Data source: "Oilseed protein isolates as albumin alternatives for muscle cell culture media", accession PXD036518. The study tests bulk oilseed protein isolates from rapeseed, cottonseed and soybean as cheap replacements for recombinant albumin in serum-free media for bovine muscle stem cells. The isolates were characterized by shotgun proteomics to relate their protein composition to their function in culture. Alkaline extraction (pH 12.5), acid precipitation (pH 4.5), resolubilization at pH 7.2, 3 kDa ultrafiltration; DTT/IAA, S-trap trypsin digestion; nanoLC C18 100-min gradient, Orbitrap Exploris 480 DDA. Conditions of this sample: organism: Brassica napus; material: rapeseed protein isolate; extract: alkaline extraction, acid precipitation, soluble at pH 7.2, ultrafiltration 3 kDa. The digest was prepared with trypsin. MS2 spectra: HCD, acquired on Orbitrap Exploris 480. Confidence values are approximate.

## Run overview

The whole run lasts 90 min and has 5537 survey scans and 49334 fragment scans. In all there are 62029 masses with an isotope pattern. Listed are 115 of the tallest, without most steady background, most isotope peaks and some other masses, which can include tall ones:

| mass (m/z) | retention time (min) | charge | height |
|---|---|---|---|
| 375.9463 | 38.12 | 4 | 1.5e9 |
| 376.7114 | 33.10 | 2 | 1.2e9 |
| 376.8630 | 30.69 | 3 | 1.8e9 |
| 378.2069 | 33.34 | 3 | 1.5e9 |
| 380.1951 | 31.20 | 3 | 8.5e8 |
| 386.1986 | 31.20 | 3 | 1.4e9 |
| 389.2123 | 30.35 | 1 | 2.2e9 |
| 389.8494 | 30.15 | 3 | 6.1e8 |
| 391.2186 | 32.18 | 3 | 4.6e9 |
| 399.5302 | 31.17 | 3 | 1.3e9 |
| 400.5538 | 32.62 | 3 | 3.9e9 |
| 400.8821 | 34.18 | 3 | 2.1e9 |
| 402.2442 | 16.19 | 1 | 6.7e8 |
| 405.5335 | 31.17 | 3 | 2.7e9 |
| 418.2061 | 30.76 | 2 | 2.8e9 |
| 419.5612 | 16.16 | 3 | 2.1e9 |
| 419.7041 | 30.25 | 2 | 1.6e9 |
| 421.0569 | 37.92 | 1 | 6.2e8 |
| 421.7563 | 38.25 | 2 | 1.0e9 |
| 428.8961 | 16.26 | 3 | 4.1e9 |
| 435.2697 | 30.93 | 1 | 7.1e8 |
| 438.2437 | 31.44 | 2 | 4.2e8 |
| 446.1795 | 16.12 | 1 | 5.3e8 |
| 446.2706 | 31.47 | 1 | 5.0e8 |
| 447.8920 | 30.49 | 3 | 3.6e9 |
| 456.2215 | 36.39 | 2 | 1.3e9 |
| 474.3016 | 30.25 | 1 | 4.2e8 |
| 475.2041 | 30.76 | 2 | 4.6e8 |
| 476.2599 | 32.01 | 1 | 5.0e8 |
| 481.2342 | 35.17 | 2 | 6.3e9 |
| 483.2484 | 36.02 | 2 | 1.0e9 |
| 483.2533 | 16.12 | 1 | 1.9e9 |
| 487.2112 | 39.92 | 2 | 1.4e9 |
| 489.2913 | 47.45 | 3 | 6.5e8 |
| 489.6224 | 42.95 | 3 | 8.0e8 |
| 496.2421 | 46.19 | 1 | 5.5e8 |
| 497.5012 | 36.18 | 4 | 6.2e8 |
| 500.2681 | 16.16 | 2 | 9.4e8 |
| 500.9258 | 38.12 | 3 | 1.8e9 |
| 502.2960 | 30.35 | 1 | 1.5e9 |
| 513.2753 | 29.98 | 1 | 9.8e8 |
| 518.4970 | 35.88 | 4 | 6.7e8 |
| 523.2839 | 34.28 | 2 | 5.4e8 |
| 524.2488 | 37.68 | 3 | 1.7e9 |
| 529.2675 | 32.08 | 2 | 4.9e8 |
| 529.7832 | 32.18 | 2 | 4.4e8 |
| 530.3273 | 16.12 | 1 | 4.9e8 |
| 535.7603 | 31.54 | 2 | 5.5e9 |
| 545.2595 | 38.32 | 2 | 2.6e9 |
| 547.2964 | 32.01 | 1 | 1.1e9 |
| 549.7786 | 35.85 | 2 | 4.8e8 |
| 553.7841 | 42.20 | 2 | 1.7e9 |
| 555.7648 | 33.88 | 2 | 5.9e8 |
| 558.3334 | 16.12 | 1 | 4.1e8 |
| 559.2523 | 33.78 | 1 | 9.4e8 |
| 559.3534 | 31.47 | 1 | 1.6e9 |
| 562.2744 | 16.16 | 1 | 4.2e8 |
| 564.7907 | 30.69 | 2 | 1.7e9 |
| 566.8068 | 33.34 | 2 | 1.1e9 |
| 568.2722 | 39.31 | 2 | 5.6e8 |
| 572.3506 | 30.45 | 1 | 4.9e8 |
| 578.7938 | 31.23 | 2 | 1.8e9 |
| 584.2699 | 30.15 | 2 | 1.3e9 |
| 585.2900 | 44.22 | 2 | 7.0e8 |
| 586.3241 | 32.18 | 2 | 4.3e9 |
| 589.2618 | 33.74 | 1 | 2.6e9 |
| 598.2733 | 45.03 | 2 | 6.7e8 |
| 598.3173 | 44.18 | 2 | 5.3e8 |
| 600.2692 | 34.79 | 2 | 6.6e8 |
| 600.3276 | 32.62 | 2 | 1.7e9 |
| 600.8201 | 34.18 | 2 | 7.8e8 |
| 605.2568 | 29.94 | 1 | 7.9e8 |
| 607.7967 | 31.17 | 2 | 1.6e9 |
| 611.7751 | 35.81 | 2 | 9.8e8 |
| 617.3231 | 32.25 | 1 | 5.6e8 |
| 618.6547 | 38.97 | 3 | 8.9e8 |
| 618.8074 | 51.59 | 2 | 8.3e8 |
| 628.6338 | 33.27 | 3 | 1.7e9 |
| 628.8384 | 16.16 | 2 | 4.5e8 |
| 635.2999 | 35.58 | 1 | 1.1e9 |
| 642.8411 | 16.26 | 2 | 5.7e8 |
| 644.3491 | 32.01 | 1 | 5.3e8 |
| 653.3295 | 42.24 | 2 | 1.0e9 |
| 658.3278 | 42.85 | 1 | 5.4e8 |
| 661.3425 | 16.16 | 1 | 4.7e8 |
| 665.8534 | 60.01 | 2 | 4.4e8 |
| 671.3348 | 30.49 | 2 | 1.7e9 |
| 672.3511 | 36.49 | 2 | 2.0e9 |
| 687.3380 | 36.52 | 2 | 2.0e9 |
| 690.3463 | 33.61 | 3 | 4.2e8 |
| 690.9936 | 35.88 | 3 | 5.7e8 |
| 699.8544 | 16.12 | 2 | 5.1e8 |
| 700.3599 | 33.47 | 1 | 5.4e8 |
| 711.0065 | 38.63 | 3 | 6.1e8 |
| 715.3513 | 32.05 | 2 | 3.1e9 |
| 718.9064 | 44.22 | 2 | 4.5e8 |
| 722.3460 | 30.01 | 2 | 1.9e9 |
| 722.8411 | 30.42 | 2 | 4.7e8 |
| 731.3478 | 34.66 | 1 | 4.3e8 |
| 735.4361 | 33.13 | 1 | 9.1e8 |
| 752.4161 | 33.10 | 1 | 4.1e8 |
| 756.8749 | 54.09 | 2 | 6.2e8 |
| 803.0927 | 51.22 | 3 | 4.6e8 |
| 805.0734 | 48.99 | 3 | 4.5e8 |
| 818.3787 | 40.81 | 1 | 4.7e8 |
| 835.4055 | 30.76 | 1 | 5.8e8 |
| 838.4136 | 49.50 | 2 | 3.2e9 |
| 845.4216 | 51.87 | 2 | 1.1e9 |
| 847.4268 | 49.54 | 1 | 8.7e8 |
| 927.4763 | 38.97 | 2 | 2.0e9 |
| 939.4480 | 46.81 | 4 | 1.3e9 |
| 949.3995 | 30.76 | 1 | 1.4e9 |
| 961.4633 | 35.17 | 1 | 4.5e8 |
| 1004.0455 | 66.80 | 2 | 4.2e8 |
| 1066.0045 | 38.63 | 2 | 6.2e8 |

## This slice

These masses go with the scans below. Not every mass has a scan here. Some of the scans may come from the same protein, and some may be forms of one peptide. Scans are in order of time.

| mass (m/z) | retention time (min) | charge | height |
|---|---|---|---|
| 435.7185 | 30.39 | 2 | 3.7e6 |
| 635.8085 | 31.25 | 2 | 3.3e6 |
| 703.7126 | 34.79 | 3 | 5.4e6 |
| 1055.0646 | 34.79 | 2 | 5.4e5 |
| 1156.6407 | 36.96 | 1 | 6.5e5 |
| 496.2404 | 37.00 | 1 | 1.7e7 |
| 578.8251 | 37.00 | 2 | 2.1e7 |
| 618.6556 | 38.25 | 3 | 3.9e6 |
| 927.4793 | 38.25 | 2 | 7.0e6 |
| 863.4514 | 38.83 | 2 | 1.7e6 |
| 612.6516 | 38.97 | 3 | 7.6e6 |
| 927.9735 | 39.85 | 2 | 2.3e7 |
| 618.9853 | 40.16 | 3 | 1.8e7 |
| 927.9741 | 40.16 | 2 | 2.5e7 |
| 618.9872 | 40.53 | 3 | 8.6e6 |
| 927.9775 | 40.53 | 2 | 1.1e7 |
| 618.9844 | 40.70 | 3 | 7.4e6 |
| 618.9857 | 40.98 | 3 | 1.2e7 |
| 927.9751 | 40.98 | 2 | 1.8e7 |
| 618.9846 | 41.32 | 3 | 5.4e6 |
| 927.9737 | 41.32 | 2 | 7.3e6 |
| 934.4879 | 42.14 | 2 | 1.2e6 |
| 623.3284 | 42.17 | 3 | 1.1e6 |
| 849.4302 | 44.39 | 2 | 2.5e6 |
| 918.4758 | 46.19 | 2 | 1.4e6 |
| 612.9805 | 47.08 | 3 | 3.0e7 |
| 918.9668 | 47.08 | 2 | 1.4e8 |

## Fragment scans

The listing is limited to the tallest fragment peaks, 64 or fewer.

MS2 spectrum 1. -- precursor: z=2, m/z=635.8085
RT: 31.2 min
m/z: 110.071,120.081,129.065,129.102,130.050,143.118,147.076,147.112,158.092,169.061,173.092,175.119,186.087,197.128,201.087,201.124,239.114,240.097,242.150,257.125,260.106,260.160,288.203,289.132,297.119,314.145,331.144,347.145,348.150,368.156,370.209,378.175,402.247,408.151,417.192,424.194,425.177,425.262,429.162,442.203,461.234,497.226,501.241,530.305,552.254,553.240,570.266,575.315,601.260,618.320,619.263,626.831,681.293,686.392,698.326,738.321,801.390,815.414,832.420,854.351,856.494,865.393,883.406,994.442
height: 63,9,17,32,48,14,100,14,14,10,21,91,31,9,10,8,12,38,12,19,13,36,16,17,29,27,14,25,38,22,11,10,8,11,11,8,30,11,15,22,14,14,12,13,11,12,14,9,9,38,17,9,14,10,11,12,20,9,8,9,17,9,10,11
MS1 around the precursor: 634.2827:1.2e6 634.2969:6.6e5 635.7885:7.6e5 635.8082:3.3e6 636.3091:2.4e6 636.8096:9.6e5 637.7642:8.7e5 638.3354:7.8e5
Explained peaks: 129.065 -> y1-H2O; 130.050 -> y1-NH3; 147.076 -> y1; 239.114 -> b2-H2O; 240.097 -> b2-NH3; 242.150 -> y2-H2O; 257.125 -> b2; 260.160 -> y2; 314.145 -> internal-QQG; 368.156 -> b3-NH3; 370.209 -> y3-H2O; 424.194 -> b4-H2O; 425.177 -> b4-NH3; 442.203 -> b4; 552.254 -> b5-H2O; 553.240 -> b5-NH3; 570.266 -> b5; 681.293 -> b6-NH3; 698.326 -> b6; 738.321 -> b7-NH3; 865.393 -> b8-H2O; 883.406 -> b8; 994.442 -> b9-NH3
ID: QQQGQQGQQLQ (99%)

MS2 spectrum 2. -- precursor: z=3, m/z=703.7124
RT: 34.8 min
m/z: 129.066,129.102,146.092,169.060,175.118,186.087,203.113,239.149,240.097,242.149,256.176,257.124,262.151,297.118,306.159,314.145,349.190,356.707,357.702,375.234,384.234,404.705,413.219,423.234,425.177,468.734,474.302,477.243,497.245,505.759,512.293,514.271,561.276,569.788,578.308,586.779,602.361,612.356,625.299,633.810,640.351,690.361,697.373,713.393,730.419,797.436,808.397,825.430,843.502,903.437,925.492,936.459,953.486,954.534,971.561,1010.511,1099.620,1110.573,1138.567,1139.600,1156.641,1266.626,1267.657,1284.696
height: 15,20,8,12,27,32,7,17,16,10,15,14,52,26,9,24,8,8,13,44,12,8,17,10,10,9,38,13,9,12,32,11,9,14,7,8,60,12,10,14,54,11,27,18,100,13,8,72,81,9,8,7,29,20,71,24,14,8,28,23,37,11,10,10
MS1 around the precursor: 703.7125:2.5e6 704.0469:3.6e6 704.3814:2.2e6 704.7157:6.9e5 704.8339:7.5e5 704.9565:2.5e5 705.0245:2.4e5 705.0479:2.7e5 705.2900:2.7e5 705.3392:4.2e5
Explained peaks: 175.118 -> y1; 186.087 -> internal-QG; 239.149 -> b2-NH3; 242.149 -> internal-QL; 256.176 -> b2; 257.124 -> internal-QQ; 262.151 -> y2; 314.145 -> internal-QQG; 349.190 -> b6²⁺; 356.707 -> y6-H2O²⁺; 375.234 -> y3; 384.234 -> b3; 404.705 -> b7-NH3²⁺; 413.219 -> b7²⁺; 468.734 -> b8-NH3²⁺; 474.302 -> y4; 497.245 -> b9-NH3²⁺; 505.759 -> b9²⁺; 512.293 -> b4; 561.276 -> b10-NH3²⁺; 569.788 -> b10²⁺; 602.361 -> y5; 612.356 -> a5; 625.299 -> b11-NH3²⁺; 640.351 -> b5; 690.361 -> b12²⁺; 697.373 -> b6; 713.393 -> y6-NH3; 730.419 -> y6; 797.436 -> a7; 808.397 -> b7-NH3; 825.430 -> b7; 843.502 -> y7; 925.492 -> a8; 936.459 -> b8-NH3; 953.486 -> b8; 954.534 -> y8-NH3; 971.561 -> y8; 1010.511 -> b9; 1099.620 -> y9; 1110.573 -> a10; 1138.567 -> b10; 1156.641 -> y10; 1266.626 -> b11; 1284.696 -> y11
ID: VRQQQGQQGQQLQQVISR (99%)

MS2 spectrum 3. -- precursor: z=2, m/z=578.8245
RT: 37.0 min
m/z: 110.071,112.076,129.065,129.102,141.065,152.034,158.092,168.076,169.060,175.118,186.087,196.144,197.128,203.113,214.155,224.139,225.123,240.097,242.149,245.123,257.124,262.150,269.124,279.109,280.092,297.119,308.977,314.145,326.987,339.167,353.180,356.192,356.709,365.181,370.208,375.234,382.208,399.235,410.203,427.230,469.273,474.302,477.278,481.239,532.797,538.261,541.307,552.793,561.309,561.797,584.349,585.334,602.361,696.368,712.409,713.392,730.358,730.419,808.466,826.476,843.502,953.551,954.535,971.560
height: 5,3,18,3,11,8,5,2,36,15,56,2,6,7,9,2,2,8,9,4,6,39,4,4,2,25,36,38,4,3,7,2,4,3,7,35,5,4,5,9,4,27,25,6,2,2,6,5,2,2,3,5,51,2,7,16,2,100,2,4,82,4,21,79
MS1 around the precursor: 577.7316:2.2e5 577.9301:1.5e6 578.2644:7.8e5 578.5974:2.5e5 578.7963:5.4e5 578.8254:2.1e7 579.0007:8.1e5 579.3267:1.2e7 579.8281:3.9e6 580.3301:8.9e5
Compared with scan 2, the neutral mass is about 952.48 Da lighter. Recurring here: that scan's y1, y2, y3, y4, y5, y6, y7 and y8. Moved by the same mass: scan 2's b10 to 186.087 (b2 here), b11 to 314.145 (b3 here).
Explained peaks: 158.092 -> a2; 168.076 -> b2-H2O; 169.060 -> b2-NH3; 175.118 -> y1; 186.087 -> b2; 214.155 -> internal-QL-CO; 242.149 -> internal-QL; 245.123 -> y2-NH3; 257.124 -> internal-QQ; 262.150 -> y2; 297.119 -> b3-NH3; 314.145 -> b3; 356.192 -> internal-QQV; 356.709 -> y6-H2O²⁺; 370.208 -> internal-QQL; 375.234 -> y3; 399.235 -> a4; 410.203 -> b4-NH3; 427.230 -> b4; 469.273 -> internal-LQQV; 474.302 -> y4; 477.278 -> y8-H2O²⁺; 538.261 -> b5-NH3; 541.307 -> y9-H2O²⁺; 584.349 -> y5-H2O; 585.334 -> y5-NH3; 602.361 -> y5; 712.409 -> y6-H2O; 713.392 -> y6-NH3; 730.419 -> y6; 826.476 -> y7-NH3; 843.502 -> y7; 953.551 -> y8-H2O; 954.535 -> y8-NH3; 971.560 -> y8
ID: GQQLQQVISR (99%)

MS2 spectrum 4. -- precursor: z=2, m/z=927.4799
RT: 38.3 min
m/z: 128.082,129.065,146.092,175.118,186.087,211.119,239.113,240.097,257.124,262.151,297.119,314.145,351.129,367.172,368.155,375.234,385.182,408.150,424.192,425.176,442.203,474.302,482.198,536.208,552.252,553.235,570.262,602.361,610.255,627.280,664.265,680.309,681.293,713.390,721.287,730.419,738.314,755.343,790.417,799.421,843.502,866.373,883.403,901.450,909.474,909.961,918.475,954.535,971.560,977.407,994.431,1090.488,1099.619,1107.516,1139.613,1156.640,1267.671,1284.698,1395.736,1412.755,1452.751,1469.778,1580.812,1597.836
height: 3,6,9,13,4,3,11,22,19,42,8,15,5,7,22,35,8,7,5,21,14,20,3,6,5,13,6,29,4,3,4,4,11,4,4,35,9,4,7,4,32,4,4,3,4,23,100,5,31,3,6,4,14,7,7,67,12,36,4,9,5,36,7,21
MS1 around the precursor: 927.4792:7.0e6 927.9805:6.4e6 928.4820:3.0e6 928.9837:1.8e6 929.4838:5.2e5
Compared with scan 2, the neutral mass is about 255.17 Da lighter. Recurring here: that scan's y4, y5, y6, y7, y8, y9, y10 and y11. Shifted by that mass: that scan's b4 to 257.124 (b2 here), b5 to 385.182 (b3 here), b6 to 442.203 (b4 here), b7 to 570.262 (b5 here), b9 to 755.343 (b7 here).
Explained peaks: 175.118 -> y1; 186.087 -> internal-QG; 239.113 -> b2-H2O; 240.097 -> b2-NH3; 257.124 -> b2; 262.151 -> y2; 314.145 -> internal-QQG; 367.172 -> b3-H2O; 368.155 -> b3-NH3; 375.234 -> y3; 385.182 -> b3; 424.192 -> b4-H2O; 425.176 -> b4-NH3; 442.203 -> b4; 474.302 -> y4; 552.252 -> b5-H2O; 553.235 -> b5-NH3; 570.262 -> b5; 602.361 -> y5; 680.309 -> b6-H2O; 681.293 -> b6-NH3; 713.390 -> y6-NH3; 730.419 -> y6; 738.314 -> b7-NH3; 755.343 -> b7; 790.417 -> y14-H2O²⁺; 799.421 -> y14²⁺; 843.502 -> y7; 866.373 -> b8-NH3; 883.403 -> b8; 918.475 -> precursor-H2O²⁺; 954.535 -> y8-NH3; 971.560 -> y8; 994.431 -> b9-NH3; 1099.619 -> y9; 1107.516 -> b10-NH3; 1139.613 -> y10-NH3; 1156.640 -> y10; 1267.671 -> y11-NH3; 1284.698 -> y11; 1395.736 -> y12-NH3; 1412.755 -> y12; 1452.751 -> y13-NH3; 1469.778 -> y13; 1580.812 -> y14-NH3; 1597.836 -> y14
ID: QQQGQQGQQLQQVISR (99%)

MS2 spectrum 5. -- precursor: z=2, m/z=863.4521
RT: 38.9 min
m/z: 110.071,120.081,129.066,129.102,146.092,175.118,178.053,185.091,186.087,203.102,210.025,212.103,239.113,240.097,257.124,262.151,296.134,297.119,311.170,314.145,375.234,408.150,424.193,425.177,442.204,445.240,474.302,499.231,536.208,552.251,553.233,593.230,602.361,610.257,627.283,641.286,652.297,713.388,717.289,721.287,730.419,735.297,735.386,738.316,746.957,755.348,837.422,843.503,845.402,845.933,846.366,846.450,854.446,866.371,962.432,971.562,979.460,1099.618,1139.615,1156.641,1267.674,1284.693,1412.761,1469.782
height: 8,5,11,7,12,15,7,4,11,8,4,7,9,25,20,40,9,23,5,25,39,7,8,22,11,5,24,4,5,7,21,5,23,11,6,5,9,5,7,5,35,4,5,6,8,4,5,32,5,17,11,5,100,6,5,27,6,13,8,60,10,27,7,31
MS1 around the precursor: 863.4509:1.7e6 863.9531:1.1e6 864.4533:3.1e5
Relative to scan 4, this peptide measures about 128.06 Da lighter. Shared peaks include scan 4's y6, y7, y8, y9, y10, y11, y12 and y13. Shifted by that mass, divided by the ion's charge: that scan's b4 to 314.145 (b3 here), b5 to 442.204 (b4 here), b7 to 627.283 (b6 here), b8 to 755.348 (b7 here), y14²⁺ to 735.386 (y13²⁺ here).
Explained peaks: 175.118 -> y1; 186.087 -> internal-QG; 239.113 -> b2-H2O; 240.097 -> b2-NH3; 257.124 -> b2; 262.151 -> y2; 296.134 -> b3-H2O; 297.119 -> b3-NH3; 314.145 -> b3; 375.234 -> y3; 424.193 -> b4-H2O; 425.177 -> b4-NH3; 442.204 -> b4; 474.302 -> y4; 552.251 -> b5-H2O; 553.233 -> b5-NH3; 602.361 -> y5; 610.257 -> b6-NH3; 627.283 -> b6; 713.388 -> y6-NH3; 730.419 -> y6; 735.386 -> y13²⁺; 738.316 -> b7-NH3; 755.348 -> b7; 843.503 -> y7; 854.446 -> precursor-H2O²⁺; 866.371 -> b8-NH3; 971.562 -> y8; 979.460 -> b9-NH3; 1099.618 -> y9; 1139.615 -> y10-NH3; 1156.641 -> y10; 1267.674 -> y11-NH3; 1284.693 -> y11; 1412.761 -> y12; 1469.782 -> y13
ID: QQGQQGQQLQQVISR (99%)

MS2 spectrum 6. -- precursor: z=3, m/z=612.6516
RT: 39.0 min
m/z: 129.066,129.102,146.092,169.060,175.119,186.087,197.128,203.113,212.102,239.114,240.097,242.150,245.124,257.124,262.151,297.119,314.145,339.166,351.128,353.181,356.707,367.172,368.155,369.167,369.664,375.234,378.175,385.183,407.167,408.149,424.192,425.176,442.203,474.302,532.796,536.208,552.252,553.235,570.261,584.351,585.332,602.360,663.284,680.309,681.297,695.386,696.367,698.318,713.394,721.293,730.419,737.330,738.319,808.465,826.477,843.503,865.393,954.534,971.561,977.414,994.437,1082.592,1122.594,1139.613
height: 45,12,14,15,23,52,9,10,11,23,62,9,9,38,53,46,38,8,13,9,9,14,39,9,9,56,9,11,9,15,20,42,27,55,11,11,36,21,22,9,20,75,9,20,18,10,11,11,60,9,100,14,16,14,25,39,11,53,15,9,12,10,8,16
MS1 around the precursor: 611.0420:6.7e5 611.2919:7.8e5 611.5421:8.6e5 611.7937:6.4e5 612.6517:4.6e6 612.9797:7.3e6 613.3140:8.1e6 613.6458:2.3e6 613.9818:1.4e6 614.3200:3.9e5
Explained peaks: none
ID: no peptide assigned

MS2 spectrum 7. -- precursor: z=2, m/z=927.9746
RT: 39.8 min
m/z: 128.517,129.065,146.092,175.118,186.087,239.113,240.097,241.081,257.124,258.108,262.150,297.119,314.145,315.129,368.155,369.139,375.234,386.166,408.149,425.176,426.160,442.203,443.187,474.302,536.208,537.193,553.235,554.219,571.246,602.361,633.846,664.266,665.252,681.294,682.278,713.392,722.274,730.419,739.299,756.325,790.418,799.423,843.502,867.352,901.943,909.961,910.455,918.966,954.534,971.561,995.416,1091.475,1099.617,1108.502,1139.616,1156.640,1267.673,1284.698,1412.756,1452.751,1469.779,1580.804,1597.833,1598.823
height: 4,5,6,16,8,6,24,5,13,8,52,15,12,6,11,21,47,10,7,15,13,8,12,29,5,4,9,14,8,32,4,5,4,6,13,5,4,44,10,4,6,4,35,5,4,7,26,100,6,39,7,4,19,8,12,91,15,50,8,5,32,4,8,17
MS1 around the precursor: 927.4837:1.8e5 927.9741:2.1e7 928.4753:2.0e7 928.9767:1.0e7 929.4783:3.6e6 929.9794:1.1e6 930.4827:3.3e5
Compared with scan 4, this peptide measures about 0.99 Da heavier. The peaks in common include that scan's y8, y9, y10, y11, y12, y13, y14 and y14²⁺. Moved by the same mass: that scan's b2 to 258.108, b3 to 386.166, b4 to 443.187, b5 to 571.246, b7 to 756.325.
Explained peaks: 175.118 -> y1; 186.087 -> internal-QG; 240.097 -> b2-H2O; 241.081 -> b2-NH3; 257.124 -> internal-QQ; 258.108 -> b2; 262.150 -> y2; 314.145 -> internal-QGQ; 315.129 -> internal-Q[Deamidated]QG; 368.155 -> b3-H2O; 369.139 -> b3-NH3; 375.234 -> y3; 386.166 -> b3; 425.176 -> b4-H2O; 426.160 -> b4-NH3; 442.203 -> internal-QGQQ; 443.187 -> b4; 474.302 -> y4; 553.235 -> b5-H2O; 554.219 -> b5-NH3; 571.246 -> b5; 602.361 -> y5; 633.846 -> y11-H2O²⁺; 681.294 -> b6-H2O; 682.278 -> b6-NH3; 713.392 -> y6-NH3; 730.419 -> y6; 739.299 -> b7-NH3; 756.325 -> b7; 790.418 -> y14-H2O²⁺; 799.423 -> y14²⁺; 843.502 -> y7; 867.352 -> b8-NH3; 918.966 -> precursor-H2O²⁺; 954.534 -> y8-NH3; 971.561 -> y8; 995.416 -> b9-NH3; 1099.617 -> y9; 1108.502 -> b10-NH3; 1139.616 -> y10-NH3; 1156.640 -> y10; 1267.673 -> y11-NH3; 1284.698 -> y11; 1412.756 -> y12; 1452.751 -> y13-NH3; 1469.779 -> y13; 1580.804 -> y14-NH3; 1597.833 -> y14
ID: QQ[Deamidated]QGQQGQQLQQVISR (60%); or QQQ[Deamidated]GQQGQQLQQVISR (40%)
The site of the modification is ambiguous.

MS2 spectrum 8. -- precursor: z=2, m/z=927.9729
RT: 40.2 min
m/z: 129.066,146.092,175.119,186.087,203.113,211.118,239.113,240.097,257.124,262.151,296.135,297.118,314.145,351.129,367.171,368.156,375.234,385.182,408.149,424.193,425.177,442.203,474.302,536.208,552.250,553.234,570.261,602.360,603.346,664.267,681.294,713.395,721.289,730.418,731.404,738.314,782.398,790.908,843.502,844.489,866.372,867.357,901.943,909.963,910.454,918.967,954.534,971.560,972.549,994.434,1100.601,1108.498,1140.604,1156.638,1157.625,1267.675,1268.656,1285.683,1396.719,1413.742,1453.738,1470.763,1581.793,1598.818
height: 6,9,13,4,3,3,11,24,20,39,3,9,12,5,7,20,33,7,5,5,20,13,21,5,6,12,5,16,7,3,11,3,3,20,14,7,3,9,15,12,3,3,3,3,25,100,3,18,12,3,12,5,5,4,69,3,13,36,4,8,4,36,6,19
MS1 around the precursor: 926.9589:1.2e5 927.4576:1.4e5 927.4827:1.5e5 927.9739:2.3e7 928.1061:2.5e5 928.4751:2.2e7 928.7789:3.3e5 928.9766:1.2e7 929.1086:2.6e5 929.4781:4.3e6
Relative to scan 4, this peptide measures about 0.99 Da heavier. Shared peaks include that scan's y1, y2, y3, y4, y5, y6, y7 and y8. Moved by the same mass: scan 4's y9 to 1100.601, y10 to 1157.625, y11 to 1285.683, y12 to 1413.742, y13 to 1470.763.
Explained peaks: 175.119 -> y1; 186.087 -> internal-QG; 239.113 -> b2-H2O; 240.097 -> b2-NH3; 257.124 -> b2; 262.151 -> y2; 314.145 -> internal-QQG; 367.171 -> b3-H2O; 368.156 -> b3-NH3; 375.234 -> y3; 385.182 -> b3; 424.193 -> b4-H2O; 425.177 -> b4-NH3; 442.203 -> b4; 474.302 -> y4; 552.250 -> b5-H2O; 553.234 -> b5-NH3; 570.261 -> b5; 602.360 -> y5; 681.294 -> b6-NH3; 713.395 -> y6-NH3; 730.418 -> y6; 738.314 -> b7-NH3; 790.908 -> y14-H2O²⁺; 843.502 -> y7; 866.372 -> b8-H2O; 867.357 -> b8-NH3; 918.967 -> precursor-H2O²⁺; 954.534 -> y8-NH3; 971.560 -> y8; 994.434 -> b9-H2O; 1100.601 -> y9; 1108.498 -> b10-NH3; 1140.604 -> y10-NH3; 1157.625 -> y10; 1267.675 -> y11-H2O; 1268.656 -> y11-NH3; 1285.683 -> y11; 1396.719 -> y12-NH3; 1413.742 -> y12; 1453.738 -> y13-NH3; 1470.763 -> y13; 1581.793 -> y14-NH3; 1598.818 -> y14
ID: QQQGQQGQ[Deamidated]QLQQVISR (95%)

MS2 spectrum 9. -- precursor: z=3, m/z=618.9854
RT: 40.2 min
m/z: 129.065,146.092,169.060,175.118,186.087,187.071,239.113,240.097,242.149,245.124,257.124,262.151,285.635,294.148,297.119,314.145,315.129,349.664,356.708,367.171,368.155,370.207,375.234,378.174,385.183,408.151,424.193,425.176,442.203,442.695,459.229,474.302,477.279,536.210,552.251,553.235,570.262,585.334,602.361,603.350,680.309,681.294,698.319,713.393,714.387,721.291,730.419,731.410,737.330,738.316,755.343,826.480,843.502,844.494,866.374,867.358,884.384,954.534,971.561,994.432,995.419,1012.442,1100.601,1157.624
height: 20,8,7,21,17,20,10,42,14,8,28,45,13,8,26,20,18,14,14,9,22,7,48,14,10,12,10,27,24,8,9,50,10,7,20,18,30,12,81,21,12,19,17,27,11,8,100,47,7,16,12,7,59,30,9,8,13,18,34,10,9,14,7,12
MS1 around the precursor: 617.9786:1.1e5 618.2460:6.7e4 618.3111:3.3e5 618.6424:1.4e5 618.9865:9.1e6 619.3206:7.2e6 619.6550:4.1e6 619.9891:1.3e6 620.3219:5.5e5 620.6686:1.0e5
The same neutral mass as scan 8, in a different charge state and at about the same time. Shared peaks include that scan's y3, y4, y5, y6, y7, y8, y9 and y10.
Explained peaks: 175.118 -> y1; 186.087 -> internal-QG; 187.071 -> internal-GQ[Deamidated]; 239.113 -> b2-H2O; 240.097 -> b2-NH3; 242.149 -> internal-QL; 245.124 -> y2-NH3; 257.124 -> b2; 262.151 -> y2; 314.145 -> internal-QQG; 315.129 -> internal-QGQ[Deamidated]; 356.708 -> y6-H2O²⁺; 367.171 -> b3-H2O; 368.155 -> b3-NH3; 370.207 -> internal-QLQ; 375.234 -> y3; 385.183 -> b3; 424.193 -> b4-H2O; 425.176 -> b4-NH3; 442.203 -> b4; 474.302 -> y4; 477.279 -> y8-H2O²⁺; 552.251 -> b5-H2O; 553.235 -> b5-NH3; 570.262 -> b5; 585.334 -> y5-NH3; 602.361 -> y5; 680.309 -> b6-H2O; 681.294 -> b6-NH3; 698.319 -> b6; 713.393 -> y6-NH3; 730.419 -> y6; 737.330 -> b7-H2O; 738.316 -> b7-NH3; 755.343 -> b7; 826.480 -> y7-NH3; 843.502 -> y7; 866.374 -> b8-H2O; 867.358 -> b8-NH3; 884.384 -> b8; 954.534 -> y8-NH3; 971.561 -> y8; 994.432 -> b9-H2O; 995.419 -> b9-NH3; 1012.442 -> b9; 1100.601 -> y9; 1157.624 -> y10
ID: QQQGQQGQ[Deamidated]QLQQVISR (99%)

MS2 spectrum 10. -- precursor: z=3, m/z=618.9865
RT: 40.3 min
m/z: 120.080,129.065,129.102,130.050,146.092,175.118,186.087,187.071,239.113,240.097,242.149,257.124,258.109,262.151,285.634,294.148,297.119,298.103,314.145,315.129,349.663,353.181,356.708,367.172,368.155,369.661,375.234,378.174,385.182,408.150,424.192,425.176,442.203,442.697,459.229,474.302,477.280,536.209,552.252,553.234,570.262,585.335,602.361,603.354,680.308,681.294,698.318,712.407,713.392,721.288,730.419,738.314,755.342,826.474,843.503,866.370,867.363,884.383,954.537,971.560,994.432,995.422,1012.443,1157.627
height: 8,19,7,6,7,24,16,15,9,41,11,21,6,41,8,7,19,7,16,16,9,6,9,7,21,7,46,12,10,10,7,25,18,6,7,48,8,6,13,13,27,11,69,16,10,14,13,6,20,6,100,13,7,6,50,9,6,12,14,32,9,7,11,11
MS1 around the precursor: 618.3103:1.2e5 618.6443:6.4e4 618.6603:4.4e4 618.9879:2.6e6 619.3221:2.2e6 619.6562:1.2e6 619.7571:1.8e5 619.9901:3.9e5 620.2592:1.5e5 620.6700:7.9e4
The same precursor as scan 9 and at about the same time. Shared peaks include scan 9's y2, y3, y4, y5, y6, y7, y8 and y10.
Explained peaks: 175.118 -> y1; 186.087 -> internal-QG; 187.071 -> internal-GQ[Deamidated]; 239.113 -> b2-H2O; 240.097 -> b2-NH3; 242.149 -> internal-QL; 257.124 -> b2; 258.109 -> internal-Q[Deamidated]Q; 262.151 -> y2; 314.145 -> internal-QQG; 315.129 -> internal-QGQ[Deamidated]; 356.708 -> y6-H2O²⁺; 367.172 -> b3-H2O; 368.155 -> b3-NH3; 375.234 -> y3; 385.182 -> b3; 424.192 -> b4-H2O; 425.176 -> b4-NH3; 442.203 -> b4; 474.302 -> y4; 477.280 -> y8-H2O²⁺; 552.252 -> b5-H2O; 553.234 -> b5-NH3; 570.262 -> b5; 585.335 -> y5-NH3; 602.361 -> y5; 680.308 -> b6-H2O; 681.294 -> b6-NH3; 698.318 -> b6; 712.407 -> y6-H2O; 713.392 -> y6-NH3; 730.419 -> y6; 738.314 -> b7-NH3; 755.342 -> b7; 826.474 -> y7-NH3; 843.503 -> y7; 866.370 -> b8-H2O; 867.363 -> b8-NH3; 884.383 -> b8; 954.537 -> y8-NH3; 971.560 -> y8; 994.432 -> b9-H2O; 995.422 -> b9-NH3; 1012.443 -> b9; 1157.627 -> y10
ID: QQQGQQGQ[Deamidated]QLQQVISR (99%)

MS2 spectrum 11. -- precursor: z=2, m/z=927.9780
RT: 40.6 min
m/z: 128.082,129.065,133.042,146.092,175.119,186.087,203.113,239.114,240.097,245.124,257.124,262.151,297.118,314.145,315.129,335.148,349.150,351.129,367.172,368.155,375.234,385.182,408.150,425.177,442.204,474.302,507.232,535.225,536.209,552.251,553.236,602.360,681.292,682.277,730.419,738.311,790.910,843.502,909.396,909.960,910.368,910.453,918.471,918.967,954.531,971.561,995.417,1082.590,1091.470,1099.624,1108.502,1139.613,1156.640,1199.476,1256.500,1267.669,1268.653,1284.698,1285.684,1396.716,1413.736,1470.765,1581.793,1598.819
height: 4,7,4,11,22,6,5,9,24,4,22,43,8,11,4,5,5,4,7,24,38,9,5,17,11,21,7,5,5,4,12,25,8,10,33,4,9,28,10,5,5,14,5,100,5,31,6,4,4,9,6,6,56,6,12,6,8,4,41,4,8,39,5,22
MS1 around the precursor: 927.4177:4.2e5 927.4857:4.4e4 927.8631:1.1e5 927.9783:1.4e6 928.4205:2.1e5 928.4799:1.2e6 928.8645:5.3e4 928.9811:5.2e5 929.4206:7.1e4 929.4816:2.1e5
The same neutral mass as scan 10, in a different charge state and at about the same time. A modification may sit on another residue here, which would move the fragments between the two sites. The peaks in common include scan 10's y1, y2, y3, y4, y5, y6, y7 and y8.
Explained peaks: 175.119 -> y1; 186.087 -> internal-QG; 239.114 -> b2-H2O; 240.097 -> b2-NH3; 245.124 -> y2-NH3; 257.124 -> b2; 262.151 -> y2; 314.145 -> internal-QQG; 315.129 -> internal-GQQ[Deamidated]; 367.172 -> b3-H2O; 368.155 -> b3-NH3; 375.234 -> y3; 385.182 -> b3; 425.177 -> b4-NH3; 442.204 -> b4; 474.302 -> y4; 552.251 -> b5-H2O; 553.236 -> b5-NH3; 602.360 -> y5; 681.292 -> b6-H2O; 682.277 -> b6-NH3; 730.419 -> y6; 738.311 -> b7-H2O; 790.910 -> y14-H2O²⁺; 843.502 -> y7; 918.967 -> precursor-H2O²⁺; 954.531 -> y8-NH3; 971.561 -> y8; 995.417 -> b9-NH3; 1082.590 -> y9-NH3; 1099.624 -> y9; 1108.502 -> b10-NH3; 1139.613 -> y10-NH3; 1156.640 -> y10; 1267.669 -> y11-H2O; 1268.653 -> y11-NH3; 1285.684 -> y11; 1396.716 -> y12-NH3; 1413.736 -> y12; 1470.765 -> y13; 1581.793 -> y14-NH3; 1598.819 -> y14
ID: QQQGQQ[Deamidated]GQQLQQVISR (98%)

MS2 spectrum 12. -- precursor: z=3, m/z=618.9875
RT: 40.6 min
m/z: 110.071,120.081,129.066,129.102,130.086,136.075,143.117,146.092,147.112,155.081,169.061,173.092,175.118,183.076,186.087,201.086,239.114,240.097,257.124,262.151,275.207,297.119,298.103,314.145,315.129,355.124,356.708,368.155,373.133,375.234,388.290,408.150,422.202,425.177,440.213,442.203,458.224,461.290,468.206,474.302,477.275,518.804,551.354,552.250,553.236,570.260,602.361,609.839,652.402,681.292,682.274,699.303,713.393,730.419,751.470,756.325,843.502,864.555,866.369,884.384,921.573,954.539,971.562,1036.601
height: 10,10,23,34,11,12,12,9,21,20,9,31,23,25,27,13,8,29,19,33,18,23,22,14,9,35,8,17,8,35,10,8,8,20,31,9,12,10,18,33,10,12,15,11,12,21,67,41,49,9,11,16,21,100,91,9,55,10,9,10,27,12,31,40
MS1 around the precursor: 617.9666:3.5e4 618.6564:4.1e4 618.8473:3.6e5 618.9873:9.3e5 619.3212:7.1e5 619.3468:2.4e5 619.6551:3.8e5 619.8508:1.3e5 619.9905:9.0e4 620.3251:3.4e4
Same neutral mass as scan 11, in a different charge state and at about the same time. Shared peaks include that scan's y1, y2, y3, y4, y5, y6, y7 and y8.
Explained peaks: 175.118 -> y1; 186.087 -> internal-QG; 239.114 -> b2-H2O; 240.097 -> b2-NH3; 257.124 -> b2; 262.151 -> y2; 314.145 -> internal-QQG; 315.129 -> internal-GQQ[Deamidated]; 356.708 -> y6-H2O²⁺; 368.155 -> b3-NH3; 375.234 -> y3; 425.177 -> b4-NH3; 442.203 -> b4; 474.302 -> y4; 477.275 -> y8-H2O²⁺; 552.250 -> b5-H2O; 553.236 -> b5-NH3; 570.260 -> b5; 602.361 -> y5; 681.292 -> b6-H2O; 682.274 -> b6-NH3; 699.303 -> b6; 713.393 -> y6-NH3; 730.419 -> y6; 756.325 -> b7; 843.502 -> y7; 866.369 -> b8-H2O; 884.384 -> b8; 954.539 -> y8-NH3; 971.562 -> y8
ID: QQQGQQ[Deamidated]GQQLQQVISR (98%)

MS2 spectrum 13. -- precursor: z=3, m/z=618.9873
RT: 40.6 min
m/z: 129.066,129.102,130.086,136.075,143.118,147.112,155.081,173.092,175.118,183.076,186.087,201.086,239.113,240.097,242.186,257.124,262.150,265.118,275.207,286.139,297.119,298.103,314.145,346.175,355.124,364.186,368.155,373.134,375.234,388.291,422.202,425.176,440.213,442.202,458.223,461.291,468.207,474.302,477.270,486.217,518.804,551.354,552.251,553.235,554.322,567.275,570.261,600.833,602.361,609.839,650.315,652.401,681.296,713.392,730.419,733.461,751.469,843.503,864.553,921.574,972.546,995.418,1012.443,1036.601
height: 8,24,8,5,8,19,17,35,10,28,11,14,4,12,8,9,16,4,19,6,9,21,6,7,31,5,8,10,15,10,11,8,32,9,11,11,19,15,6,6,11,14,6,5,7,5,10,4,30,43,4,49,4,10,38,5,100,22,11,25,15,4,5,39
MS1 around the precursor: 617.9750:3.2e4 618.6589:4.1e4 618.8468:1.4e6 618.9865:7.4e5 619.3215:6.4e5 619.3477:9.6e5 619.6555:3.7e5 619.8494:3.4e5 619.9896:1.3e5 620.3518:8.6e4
The same precursor as scan 12 and at about the same time. A modification may sit on another residue here, which would move the fragments between the two sites. Shared peaks include that scan's b5, y1, y2, y3, y4, y5, y6 and y7.
Explained peaks: 175.118 -> y1; 239.113 -> b2-H2O; 240.097 -> b2-NH3; 257.124 -> b2; 262.150 -> y2; 314.145 -> internal-QQG; 368.155 -> b3-NH3; 375.234 -> y3; 425.176 -> b4-NH3; 442.202 -> b4; 474.302 -> y4; 552.251 -> b5-H2O; 553.235 -> b5-NH3; 570.261 -> b5; 602.361 -> y5; 681.296 -> b6-NH3; 713.392 -> y6-NH3; 730.419 -> y6; 843.503 -> y7; 972.546 -> y8; 995.418 -> b9-NH3; 1012.443 -> b9
ID: QQQGQQGQQ[Deamidated]LQQVISR (90%)

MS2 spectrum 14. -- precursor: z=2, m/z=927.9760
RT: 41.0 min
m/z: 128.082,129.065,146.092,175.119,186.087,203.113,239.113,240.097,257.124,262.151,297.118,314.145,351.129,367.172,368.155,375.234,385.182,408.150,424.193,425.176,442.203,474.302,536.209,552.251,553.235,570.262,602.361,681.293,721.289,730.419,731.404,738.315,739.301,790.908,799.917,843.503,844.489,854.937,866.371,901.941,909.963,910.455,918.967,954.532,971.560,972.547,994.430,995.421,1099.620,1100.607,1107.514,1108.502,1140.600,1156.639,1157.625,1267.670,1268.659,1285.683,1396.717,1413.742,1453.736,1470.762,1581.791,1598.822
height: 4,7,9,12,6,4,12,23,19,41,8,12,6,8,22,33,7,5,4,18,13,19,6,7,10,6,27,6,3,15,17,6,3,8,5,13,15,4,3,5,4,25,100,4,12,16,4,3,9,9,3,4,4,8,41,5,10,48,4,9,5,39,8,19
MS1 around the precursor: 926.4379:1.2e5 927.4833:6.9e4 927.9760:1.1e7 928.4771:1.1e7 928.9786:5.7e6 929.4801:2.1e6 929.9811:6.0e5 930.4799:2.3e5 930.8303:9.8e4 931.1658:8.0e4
Explained peaks: 175.119 -> y1; 186.087 -> internal-QG; 239.113 -> b2-H2O; 240.097 -> b2-NH3; 257.124 -> b2; 262.151 -> y2; 314.145 -> internal-QQG; 367.172 -> b3-H2O; 368.155 -> b3-NH3; 375.234 -> y3; 385.182 -> b3; 424.193 -> b4-H2O; 425.176 -> b4-NH3; 442.203 -> b4; 474.302 -> y4; 552.251 -> b5-H2O; 553.235 -> b5-NH3; 570.262 -> b5; 602.361 -> y5; 681.293 -> b6-NH3; 730.419 -> y6; 738.315 -> b7-NH3; 790.908 -> y14-H2O²⁺; 799.917 -> y14²⁺; 843.503 -> y7; 854.937 -> y15-H2O²⁺; 866.371 -> b8-H2O; 918.967 -> precursor-H2O²⁺; 954.532 -> y8-NH3; 971.560 -> y8; 994.430 -> b9-H2O; 995.421 -> b9-NH3; 1100.607 -> y9; 1107.514 -> b10-H2O; 1108.502 -> b10-NH3; 1140.600 -> y10-NH3; 1157.625 -> y10; 1267.670 -> y11-H2O; 1268.659 -> y11-NH3; 1285.683 -> y11; 1396.717 -> y12-NH3; 1413.742 -> y12; 1453.736 -> y13-NH3; 1470.762 -> y13; 1581.791 -> y14-NH3; 1598.822 -> y14
ID: QQQGQQGQ[Deamidated]QLQQVISR (45%); or QQQGQQGQQ[Deamidated]LQQVISR (40%); or another sequence or form (15%)
The site of the modification is ambiguous.

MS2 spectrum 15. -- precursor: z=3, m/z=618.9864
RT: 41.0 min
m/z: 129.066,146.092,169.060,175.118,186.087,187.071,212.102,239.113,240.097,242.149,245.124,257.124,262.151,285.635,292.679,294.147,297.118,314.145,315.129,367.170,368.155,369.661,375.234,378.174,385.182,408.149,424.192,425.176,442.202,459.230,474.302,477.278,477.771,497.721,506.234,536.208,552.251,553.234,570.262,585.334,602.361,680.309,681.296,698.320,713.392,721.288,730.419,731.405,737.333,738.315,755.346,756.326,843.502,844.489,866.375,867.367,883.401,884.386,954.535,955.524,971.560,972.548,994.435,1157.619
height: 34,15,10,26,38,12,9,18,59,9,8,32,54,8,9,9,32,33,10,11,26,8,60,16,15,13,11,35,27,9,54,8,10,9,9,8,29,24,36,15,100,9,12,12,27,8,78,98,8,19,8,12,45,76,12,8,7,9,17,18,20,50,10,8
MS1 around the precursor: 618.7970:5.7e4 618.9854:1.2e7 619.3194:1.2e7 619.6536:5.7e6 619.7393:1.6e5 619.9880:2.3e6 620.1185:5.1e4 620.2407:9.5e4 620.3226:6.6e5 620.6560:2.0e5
Explained peaks: 175.118 -> y1; 186.087 -> internal-QG; 187.071 -> internal-GQ[Deamidated]; 239.113 -> b2-H2O; 240.097 -> b2-NH3; 242.149 -> internal-QL; 245.124 -> y2-NH3; 257.124 -> b2; 262.151 -> y2; 292.679 -> y5-H2O²⁺; 314.145 -> internal-QQG; 315.129 -> internal-QGQ[Deamidated]; 367.170 -> b3-H2O; 368.155 -> b3-NH3; 375.234 -> y3; 385.182 -> b3; 424.192 -> b4-H2O; 425.176 -> b4-NH3; 442.202 -> b4; 474.302 -> y4; 477.278 -> y8-H2O²⁺; 477.771 -> y8-NH3²⁺; 552.251 -> b5-H2O; 553.234 -> b5-NH3; 570.262 -> b5; 585.334 -> y5-NH3; 602.361 -> y5; 680.309 -> b6-H2O; 681.296 -> b6-NH3; 698.320 -> b6; 713.392 -> y6-NH3; 730.419 -> y6; 737.333 -> b7-H2O; 738.315 -> b7-NH3; 755.346 -> b7; 843.502 -> y7; 866.375 -> b8-H2O; 884.386 -> b8; 954.535 -> y8-NH3; 971.560 -> y8; 994.435 -> b9-H2O; 1157.619 -> y10
ID: QQQGQQGQ[Deamidated]QLQQVISR (35%); or QQQGQQGQQLQ[Deamidated]QVISR (30%); or QQQGQQGQQLQQVISR as its M+1 isotope (15%); or QQQGQQGQQ[Deamidated]LQQVISR (10%)

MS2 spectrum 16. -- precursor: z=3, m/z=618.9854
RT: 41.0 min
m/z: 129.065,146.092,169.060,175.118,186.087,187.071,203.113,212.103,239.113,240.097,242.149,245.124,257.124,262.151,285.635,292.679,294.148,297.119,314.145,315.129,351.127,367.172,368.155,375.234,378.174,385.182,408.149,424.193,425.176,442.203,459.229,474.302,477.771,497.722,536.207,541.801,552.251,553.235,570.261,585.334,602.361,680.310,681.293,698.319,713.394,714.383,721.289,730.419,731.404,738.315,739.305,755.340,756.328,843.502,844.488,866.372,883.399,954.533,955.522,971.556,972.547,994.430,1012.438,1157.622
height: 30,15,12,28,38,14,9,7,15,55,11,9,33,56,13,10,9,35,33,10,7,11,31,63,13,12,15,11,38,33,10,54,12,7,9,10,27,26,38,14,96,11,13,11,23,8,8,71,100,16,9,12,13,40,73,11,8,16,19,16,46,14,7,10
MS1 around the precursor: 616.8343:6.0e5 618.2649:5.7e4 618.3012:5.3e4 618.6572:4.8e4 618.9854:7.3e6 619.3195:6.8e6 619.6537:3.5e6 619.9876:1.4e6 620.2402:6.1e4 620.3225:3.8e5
Same precursor as scan 9. A modification may sit on another residue here, which would move the fragments between the two sites. Recurring here: that scan's y1, y2, y3, y4, y5, y6, y7 and y10.
Explained peaks: 175.118 -> y1; 186.087 -> internal-QG; 239.113 -> b2-H2O; 240.097 -> b2-NH3; 242.149 -> internal-LQ; 245.124 -> y2-NH3; 257.124 -> b2; 262.151 -> y2; 292.679 -> y5-H2O²⁺; 314.145 -> internal-QQG; 315.129 -> internal-GQQ[Deamidated]; 367.172 -> b3-H2O; 368.155 -> b3-NH3; 375.234 -> y3; 385.182 -> b3; 424.193 -> b4-H2O; 425.176 -> b4-NH3; 442.203 -> b4; 474.302 -> y4; 477.771 -> y8-H2O²⁺; 541.801 -> y9-H2O²⁺; 552.251 -> b5-H2O; 553.235 -> b5-NH3; 570.261 -> b5; 585.334 -> y5-NH3; 602.361 -> y5; 680.310 -> b6-H2O; 681.293 -> b6-NH3; 698.319 -> b6; 713.394 -> y6-NH3; 730.419 -> y6; 738.315 -> b7-NH3; 755.340 -> b7; 843.502 -> y7; 866.372 -> b8-NH3; 883.399 -> b8; 954.533 -> y8-H2O; 955.522 -> y8-NH3; 972.547 -> y8; 994.430 -> b9-H2O; 1012.438 -> b9; 1157.622 -> y10
ID: QQQGQQGQQ[Deamidated]LQQVISR (60%); or QQQGQQGQQLQ[Deamidated]QVISR (30%); or QQQGQQGQ[Deamidated]QLQQVISR (5%)
The site of the modification is ambiguous.

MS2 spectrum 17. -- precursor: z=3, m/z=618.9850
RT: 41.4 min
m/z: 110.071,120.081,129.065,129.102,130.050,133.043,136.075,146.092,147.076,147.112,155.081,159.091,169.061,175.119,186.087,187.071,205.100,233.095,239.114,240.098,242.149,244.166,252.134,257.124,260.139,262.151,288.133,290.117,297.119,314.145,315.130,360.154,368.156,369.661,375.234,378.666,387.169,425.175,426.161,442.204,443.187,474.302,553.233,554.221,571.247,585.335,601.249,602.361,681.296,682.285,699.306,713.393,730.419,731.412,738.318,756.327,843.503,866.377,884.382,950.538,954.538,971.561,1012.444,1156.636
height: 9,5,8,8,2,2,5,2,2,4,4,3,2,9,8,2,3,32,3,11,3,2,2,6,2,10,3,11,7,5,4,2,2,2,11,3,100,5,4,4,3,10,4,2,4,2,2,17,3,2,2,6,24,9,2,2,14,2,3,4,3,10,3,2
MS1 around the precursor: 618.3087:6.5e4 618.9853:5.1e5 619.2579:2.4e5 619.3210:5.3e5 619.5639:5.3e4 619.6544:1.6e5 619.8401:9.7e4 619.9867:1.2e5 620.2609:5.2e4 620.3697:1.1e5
The same precursor as scan 9. A modification may sit on another residue here, which would move the fragments between the two sites. Shared peaks include that scan's y1, y2, y3, y4, y5, y6, y7 and y8.
Explained peaks: 175.119 -> y1; 186.087 -> internal-GQ; 187.071 -> internal-Q[Deamidated]G; 239.114 -> b2-H2O; 240.098 -> b2-NH3; 242.149 -> internal-QL; 257.124 -> b2; 262.151 -> y2; 314.145 -> internal-GQQ; 315.130 -> internal-QQ[Deamidated]G; 368.156 -> b3-H2O; 375.234 -> y3; 425.175 -> b4-H2O; 426.161 -> b4-NH3; 442.204 -> internal-QQGQ; 443.187 -> b4; 474.302 -> y4; 553.233 -> b5-H2O; 554.221 -> b5-NH3; 571.247 -> b5; 585.335 -> y5-NH3; 602.361 -> y5; 681.296 -> b6-H2O; 682.285 -> b6-NH3; 699.306 -> b6; 713.393 -> y6-NH3; 730.419 -> y6; 738.318 -> b7-H2O; 756.327 -> b7; 843.503 -> y7; 866.377 -> b8-H2O; 884.382 -> b8; 954.538 -> y8-NH3; 971.561 -> y8; 1012.444 -> b9; 1156.636 -> y10
ID: QQQ[Deamidated]GQQGQQLQQVISR (85%); or QQQGQ[Deamidated]QGQQLQQVISR (10%)
The site of the modification is ambiguous.

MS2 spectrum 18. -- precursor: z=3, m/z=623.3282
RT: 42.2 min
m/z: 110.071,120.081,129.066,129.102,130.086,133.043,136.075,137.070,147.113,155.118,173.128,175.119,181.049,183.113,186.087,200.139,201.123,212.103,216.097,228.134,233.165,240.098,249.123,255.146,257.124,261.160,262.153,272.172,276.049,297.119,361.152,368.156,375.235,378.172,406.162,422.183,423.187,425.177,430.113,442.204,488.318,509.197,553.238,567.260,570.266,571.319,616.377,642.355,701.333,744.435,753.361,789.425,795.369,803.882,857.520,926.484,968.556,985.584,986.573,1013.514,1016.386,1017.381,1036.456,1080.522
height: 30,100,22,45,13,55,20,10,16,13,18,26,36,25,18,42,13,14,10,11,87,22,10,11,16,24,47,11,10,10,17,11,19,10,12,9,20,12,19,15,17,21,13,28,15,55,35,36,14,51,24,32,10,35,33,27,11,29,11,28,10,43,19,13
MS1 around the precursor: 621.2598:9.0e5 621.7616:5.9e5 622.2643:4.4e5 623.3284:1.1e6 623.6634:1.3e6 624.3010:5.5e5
Explained peaks: none
ID: not identified

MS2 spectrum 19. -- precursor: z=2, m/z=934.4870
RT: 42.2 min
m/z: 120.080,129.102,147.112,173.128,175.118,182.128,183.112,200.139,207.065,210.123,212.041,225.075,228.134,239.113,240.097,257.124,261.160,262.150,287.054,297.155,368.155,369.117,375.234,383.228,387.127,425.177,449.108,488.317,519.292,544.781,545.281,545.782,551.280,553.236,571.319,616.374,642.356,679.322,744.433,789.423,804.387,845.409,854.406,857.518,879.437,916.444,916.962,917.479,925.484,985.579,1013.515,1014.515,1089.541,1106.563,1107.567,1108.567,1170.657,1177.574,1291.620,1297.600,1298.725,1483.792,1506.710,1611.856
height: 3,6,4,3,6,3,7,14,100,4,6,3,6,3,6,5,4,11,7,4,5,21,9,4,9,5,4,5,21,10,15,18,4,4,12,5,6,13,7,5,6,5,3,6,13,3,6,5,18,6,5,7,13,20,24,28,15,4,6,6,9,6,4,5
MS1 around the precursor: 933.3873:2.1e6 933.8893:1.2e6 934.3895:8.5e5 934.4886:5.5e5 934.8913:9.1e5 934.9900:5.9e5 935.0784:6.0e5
Explained peaks: none
ID: no peptide assigned

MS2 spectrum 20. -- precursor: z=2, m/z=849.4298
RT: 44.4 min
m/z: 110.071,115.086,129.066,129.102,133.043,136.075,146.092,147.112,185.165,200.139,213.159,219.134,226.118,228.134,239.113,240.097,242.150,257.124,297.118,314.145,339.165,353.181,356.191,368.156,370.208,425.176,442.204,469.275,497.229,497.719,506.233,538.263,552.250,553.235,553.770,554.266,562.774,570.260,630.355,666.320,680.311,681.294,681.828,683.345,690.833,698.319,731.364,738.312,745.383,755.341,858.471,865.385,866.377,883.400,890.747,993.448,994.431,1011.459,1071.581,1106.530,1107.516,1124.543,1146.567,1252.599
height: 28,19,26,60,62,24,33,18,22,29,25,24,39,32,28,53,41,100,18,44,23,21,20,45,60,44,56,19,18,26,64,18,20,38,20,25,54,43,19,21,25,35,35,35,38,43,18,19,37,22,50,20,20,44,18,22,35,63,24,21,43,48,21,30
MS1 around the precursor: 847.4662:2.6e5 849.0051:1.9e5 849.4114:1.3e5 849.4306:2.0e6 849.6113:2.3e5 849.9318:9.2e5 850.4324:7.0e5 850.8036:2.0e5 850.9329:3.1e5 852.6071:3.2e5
Compared with scan 4, the neutral mass is about 156.10 Da lighter. Shared peaks include scan 4's b2, b4, b5, b7 and b8. Moved by the same mass: scan 4's y3 to 219.134 (y2 here).
Explained peaks: 185.165 -> internal-VI-CO; 200.139 -> internal-QV-CO; 213.159 -> internal-VI; 219.134 -> y2; 228.134 -> internal-QV; 239.113 -> b2-H2O; 240.097 -> b2-NH3; 242.150 -> internal-QL; 257.124 -> b2; 314.145 -> internal-QQG; 356.191 -> internal-QQV; 368.156 -> b3-NH3; 370.208 -> internal-QQL; 425.176 -> b4-NH3; 442.204 -> b4; 469.275 -> internal-LQQV; 552.250 -> b5-H2O; 553.235 -> b5-NH3; 570.260 -> b5; 680.311 -> b6-H2O; 681.294 -> b6-NH3; 698.319 -> b6; 738.312 -> b7-NH3; 755.341 -> b7; 865.385 -> b8-H2O; 866.377 -> b8-NH3; 883.400 -> b8; 993.448 -> b9-H2O; 994.431 -> b9-NH3; 1011.459 -> b9; 1106.530 -> b10-H2O; 1107.516 -> b10-NH3; 1124.543 -> b10; 1252.599 -> b11
ID: QQQGQQGQQLQQVIS (99%)

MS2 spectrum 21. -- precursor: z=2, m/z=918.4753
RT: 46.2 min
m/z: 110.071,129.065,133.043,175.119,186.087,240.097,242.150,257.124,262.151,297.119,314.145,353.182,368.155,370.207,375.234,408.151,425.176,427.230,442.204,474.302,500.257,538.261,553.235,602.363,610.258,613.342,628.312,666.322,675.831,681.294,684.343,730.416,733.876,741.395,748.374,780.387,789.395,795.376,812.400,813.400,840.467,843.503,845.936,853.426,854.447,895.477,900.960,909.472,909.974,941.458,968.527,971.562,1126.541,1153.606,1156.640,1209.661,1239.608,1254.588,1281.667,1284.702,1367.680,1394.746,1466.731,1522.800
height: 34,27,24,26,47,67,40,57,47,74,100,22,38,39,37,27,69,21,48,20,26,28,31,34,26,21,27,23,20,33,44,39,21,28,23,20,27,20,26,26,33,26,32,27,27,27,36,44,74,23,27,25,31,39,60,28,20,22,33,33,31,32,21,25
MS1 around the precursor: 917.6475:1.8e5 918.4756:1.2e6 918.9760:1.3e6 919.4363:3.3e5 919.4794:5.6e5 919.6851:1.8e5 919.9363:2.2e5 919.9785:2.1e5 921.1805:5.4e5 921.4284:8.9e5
Explained peaks: none
ID: unassigned

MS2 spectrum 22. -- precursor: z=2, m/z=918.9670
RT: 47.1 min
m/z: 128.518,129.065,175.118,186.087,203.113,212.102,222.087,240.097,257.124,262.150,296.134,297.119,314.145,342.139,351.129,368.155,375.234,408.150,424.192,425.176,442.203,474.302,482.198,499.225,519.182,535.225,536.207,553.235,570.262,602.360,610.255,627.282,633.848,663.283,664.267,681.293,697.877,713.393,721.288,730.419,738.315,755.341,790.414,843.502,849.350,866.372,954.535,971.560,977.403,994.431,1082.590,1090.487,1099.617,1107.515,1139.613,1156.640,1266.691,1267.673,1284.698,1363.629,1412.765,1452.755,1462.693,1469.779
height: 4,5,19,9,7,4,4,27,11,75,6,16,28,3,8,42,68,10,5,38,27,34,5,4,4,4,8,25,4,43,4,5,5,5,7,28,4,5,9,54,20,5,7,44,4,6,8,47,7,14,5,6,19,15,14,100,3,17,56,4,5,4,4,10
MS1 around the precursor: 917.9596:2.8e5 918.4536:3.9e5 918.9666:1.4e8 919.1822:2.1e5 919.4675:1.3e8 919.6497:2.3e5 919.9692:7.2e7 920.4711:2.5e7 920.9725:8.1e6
Compared with scan 4, this peptide measures about 17.03 Da lighter. Recurring here: that scan's y6, y7, y8, y9, y10, y11, y12 and y13. Moved by the same mass: scan 4's b2 to 240.097, b3 to 368.155, b4 to 425.176, b5 to 553.235, b7 to 738.315.
Explained peaks: 175.118 -> y1; 186.087 -> internal-QG; 212.102 -> a2; 222.087 -> b2-H2O; 240.097 -> b2; 257.124 -> internal-QQ; 262.150 -> y2; 314.145 -> internal-QQG; 351.129 -> b3-NH3; 368.155 -> b3; 375.234 -> y3; 408.150 -> b4-NH3; 425.176 -> b4; 442.203 -> internal-QQGQ; 474.302 -> y4; 535.225 -> b5-H2O; 536.207 -> b5-NH3; 553.235 -> b5; 602.360 -> y5; 633.848 -> y11-H2O²⁺; 663.283 -> b6-H2O; 664.267 -> b6-NH3; 681.293 -> b6; 697.877 -> y12-H2O²⁺; 713.393 -> y6-NH3; 721.288 -> b7-NH3; 730.419 -> y6; 738.315 -> b7; 790.414 -> y14-H2O²⁺; 843.502 -> y7; 849.350 -> b8-NH3; 866.372 -> b8; 954.535 -> y8-NH3; 971.560 -> y8; 977.403 -> b9-NH3; 994.431 -> b9; 1082.590 -> y9-NH3; 1090.487 -> b10-NH3; 1099.617 -> y9; 1107.515 -> b10; 1139.613 -> y10-NH3; 1156.640 -> y10; 1266.691 -> y11-H2O; 1267.673 -> y11-NH3; 1284.698 -> y11; 1363.629 -> b12; 1412.765 -> y12; 1452.755 -> y13-NH3; 1462.693 -> b13; 1469.779 -> y13
ID: [Gln->pyro-Glu]-QQQGQQGQQLQQVISR (99%)

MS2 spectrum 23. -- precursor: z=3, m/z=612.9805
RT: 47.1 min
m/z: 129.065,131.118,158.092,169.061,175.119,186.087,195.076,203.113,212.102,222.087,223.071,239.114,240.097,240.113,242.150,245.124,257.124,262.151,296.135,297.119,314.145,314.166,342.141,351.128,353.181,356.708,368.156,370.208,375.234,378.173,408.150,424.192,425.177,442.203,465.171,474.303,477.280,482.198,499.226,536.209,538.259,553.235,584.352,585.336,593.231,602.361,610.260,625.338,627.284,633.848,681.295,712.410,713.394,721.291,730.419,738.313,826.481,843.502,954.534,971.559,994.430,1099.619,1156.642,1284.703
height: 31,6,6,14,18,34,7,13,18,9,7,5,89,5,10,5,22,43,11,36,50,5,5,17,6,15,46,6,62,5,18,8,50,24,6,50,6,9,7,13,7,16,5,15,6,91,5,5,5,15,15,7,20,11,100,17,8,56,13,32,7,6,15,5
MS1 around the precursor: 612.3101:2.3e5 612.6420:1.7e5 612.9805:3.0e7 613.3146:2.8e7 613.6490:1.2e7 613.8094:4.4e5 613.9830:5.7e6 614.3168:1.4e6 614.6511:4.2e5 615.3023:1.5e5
The same neutral mass as scan 22, at another charge and at about the same time. Recurring here: that scan's y4, y5, y6, y7, y8, y9, y10 and y11.
Explained peaks: 158.092 -> y1-NH3; 175.119 -> y1; 186.087 -> internal-QG; 212.102 -> a2; 222.087 -> b2-H2O; 223.071 -> b2-NH3; 240.097 -> b2; 242.150 -> internal-QL; 245.124 -> y2-NH3; 257.124 -> internal-QQ; 262.151 -> y2; 314.145 -> internal-QQG; 351.128 -> b3-NH3; 356.708 -> y6-H2O²⁺; 368.156 -> b3; 370.208 -> internal-QQL; 375.234 -> y3; 408.150 -> b4-NH3; 425.177 -> b4; 442.203 -> internal-QQGQ; 474.303 -> y4; 477.280 -> y8-H2O²⁺; 536.209 -> b5-NH3; 553.235 -> b5; 584.352 -> y5-H2O; 585.336 -> y5-NH3; 602.361 -> y5; 633.848 -> y11-H2O²⁺; 681.295 -> b6; 712.410 -> y6-H2O; 713.394 -> y6-NH3; 721.291 -> b7-NH3; 730.419 -> y6; 738.313 -> b7; 826.481 -> y7-NH3; 843.502 -> y7; 954.534 -> y8-NH3; 971.559 -> y8; 994.430 -> b9; 1099.619 -> y9; 1156.642 -> y10; 1284.703 -> y11
ID: [Gln->pyro-Glu]-QQQGQQGQQLQQVISR (99%)

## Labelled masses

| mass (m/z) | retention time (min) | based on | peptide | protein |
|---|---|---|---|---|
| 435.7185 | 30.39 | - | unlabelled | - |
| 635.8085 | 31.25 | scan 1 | QQQGQQGQQLQ | NAP1 (or a close relative) |
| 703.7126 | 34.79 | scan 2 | VRQQQGQQGQQLQQVISR | NAP1 (or a close relative) |
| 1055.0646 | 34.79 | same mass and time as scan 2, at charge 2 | VRQQQGQQGQQLQQVISR | NAP1 (or a close relative) |
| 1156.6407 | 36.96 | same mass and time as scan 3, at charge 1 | GQQLQQVISR | NAP1 (or a close relative) |
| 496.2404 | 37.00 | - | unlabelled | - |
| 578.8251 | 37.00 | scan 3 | GQQLQQVISR | NAP1 (or a close relative) |
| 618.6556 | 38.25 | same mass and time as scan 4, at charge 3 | QQQGQQGQQLQQVISR | NAP1 (or a close relative) |
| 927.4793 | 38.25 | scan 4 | QQQGQQGQQLQQVISR | NAP1 (or a close relative) |
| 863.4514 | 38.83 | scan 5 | QQGQQGQQLQQVISR | NAP1 (or a close relative) |
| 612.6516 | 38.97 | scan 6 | unlabelled | - |
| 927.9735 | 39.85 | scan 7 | QQ[Deamidated]QGQQGQQLQQVISR (site uncertain) | NAP1 (or a close relative) |
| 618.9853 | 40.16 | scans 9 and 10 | QQQGQQGQ[Deamidated]QLQQVISR | NAP1 (or a close relative) |
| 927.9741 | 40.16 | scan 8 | QQQGQQGQ[Deamidated]QLQQVISR | NAP1 (or a close relative) |
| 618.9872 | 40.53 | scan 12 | QQQGQQ[Deamidated]GQQLQQVISR | NAP1 (or a close relative) |
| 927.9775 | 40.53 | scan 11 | QQQGQQ[Deamidated]GQQLQQVISR | NAP1 (or a close relative) |
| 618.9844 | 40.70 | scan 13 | QQQGQQGQQ[Deamidated]LQQVISR | NAP1 (or a close relative) |
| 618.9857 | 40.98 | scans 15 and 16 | QQQGQQGQQ[Deamidated]LQQVISR (site uncertain) | NAP1 (or a close relative) |
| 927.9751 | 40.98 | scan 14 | QQQGQQGQ[Deamidated]QLQQVISR (site uncertain) | NAP1 (or a close relative) |
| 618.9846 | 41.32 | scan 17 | QQQ[Deamidated]GQQGQQLQQVISR (site uncertain) | NAP1 (or a close relative) |
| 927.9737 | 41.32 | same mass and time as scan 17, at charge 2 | QQQ[Deamidated]GQQGQQLQQVISR (site uncertain) | NAP1 (or a close relative) |
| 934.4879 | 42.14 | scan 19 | unlabelled | - |
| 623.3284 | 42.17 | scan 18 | unlabelled | - |
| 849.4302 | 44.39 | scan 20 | QQQGQQGQQLQQVIS | NAP1 (or a close relative) |
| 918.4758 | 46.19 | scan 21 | unlabelled | - |
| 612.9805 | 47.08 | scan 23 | [Gln->pyro-Glu]-QQQGQQGQQLQQVISR | NAP1 (or a close relative) |
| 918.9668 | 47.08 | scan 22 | [Gln->pyro-Glu]-QQQGQQGQQLQQVISR | NAP1 (or a close relative) |

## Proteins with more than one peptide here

- Scans 1, 2, 3, 4, 5, 7, 8, 9, 10, 11, 12, 13, 14, 15, 16, 17, 20, 22 and 23: 6 peptides of Napin (NAP1, P17333). These scans cover residues 132-149 of its 180 residues. Each could also come from a close relative.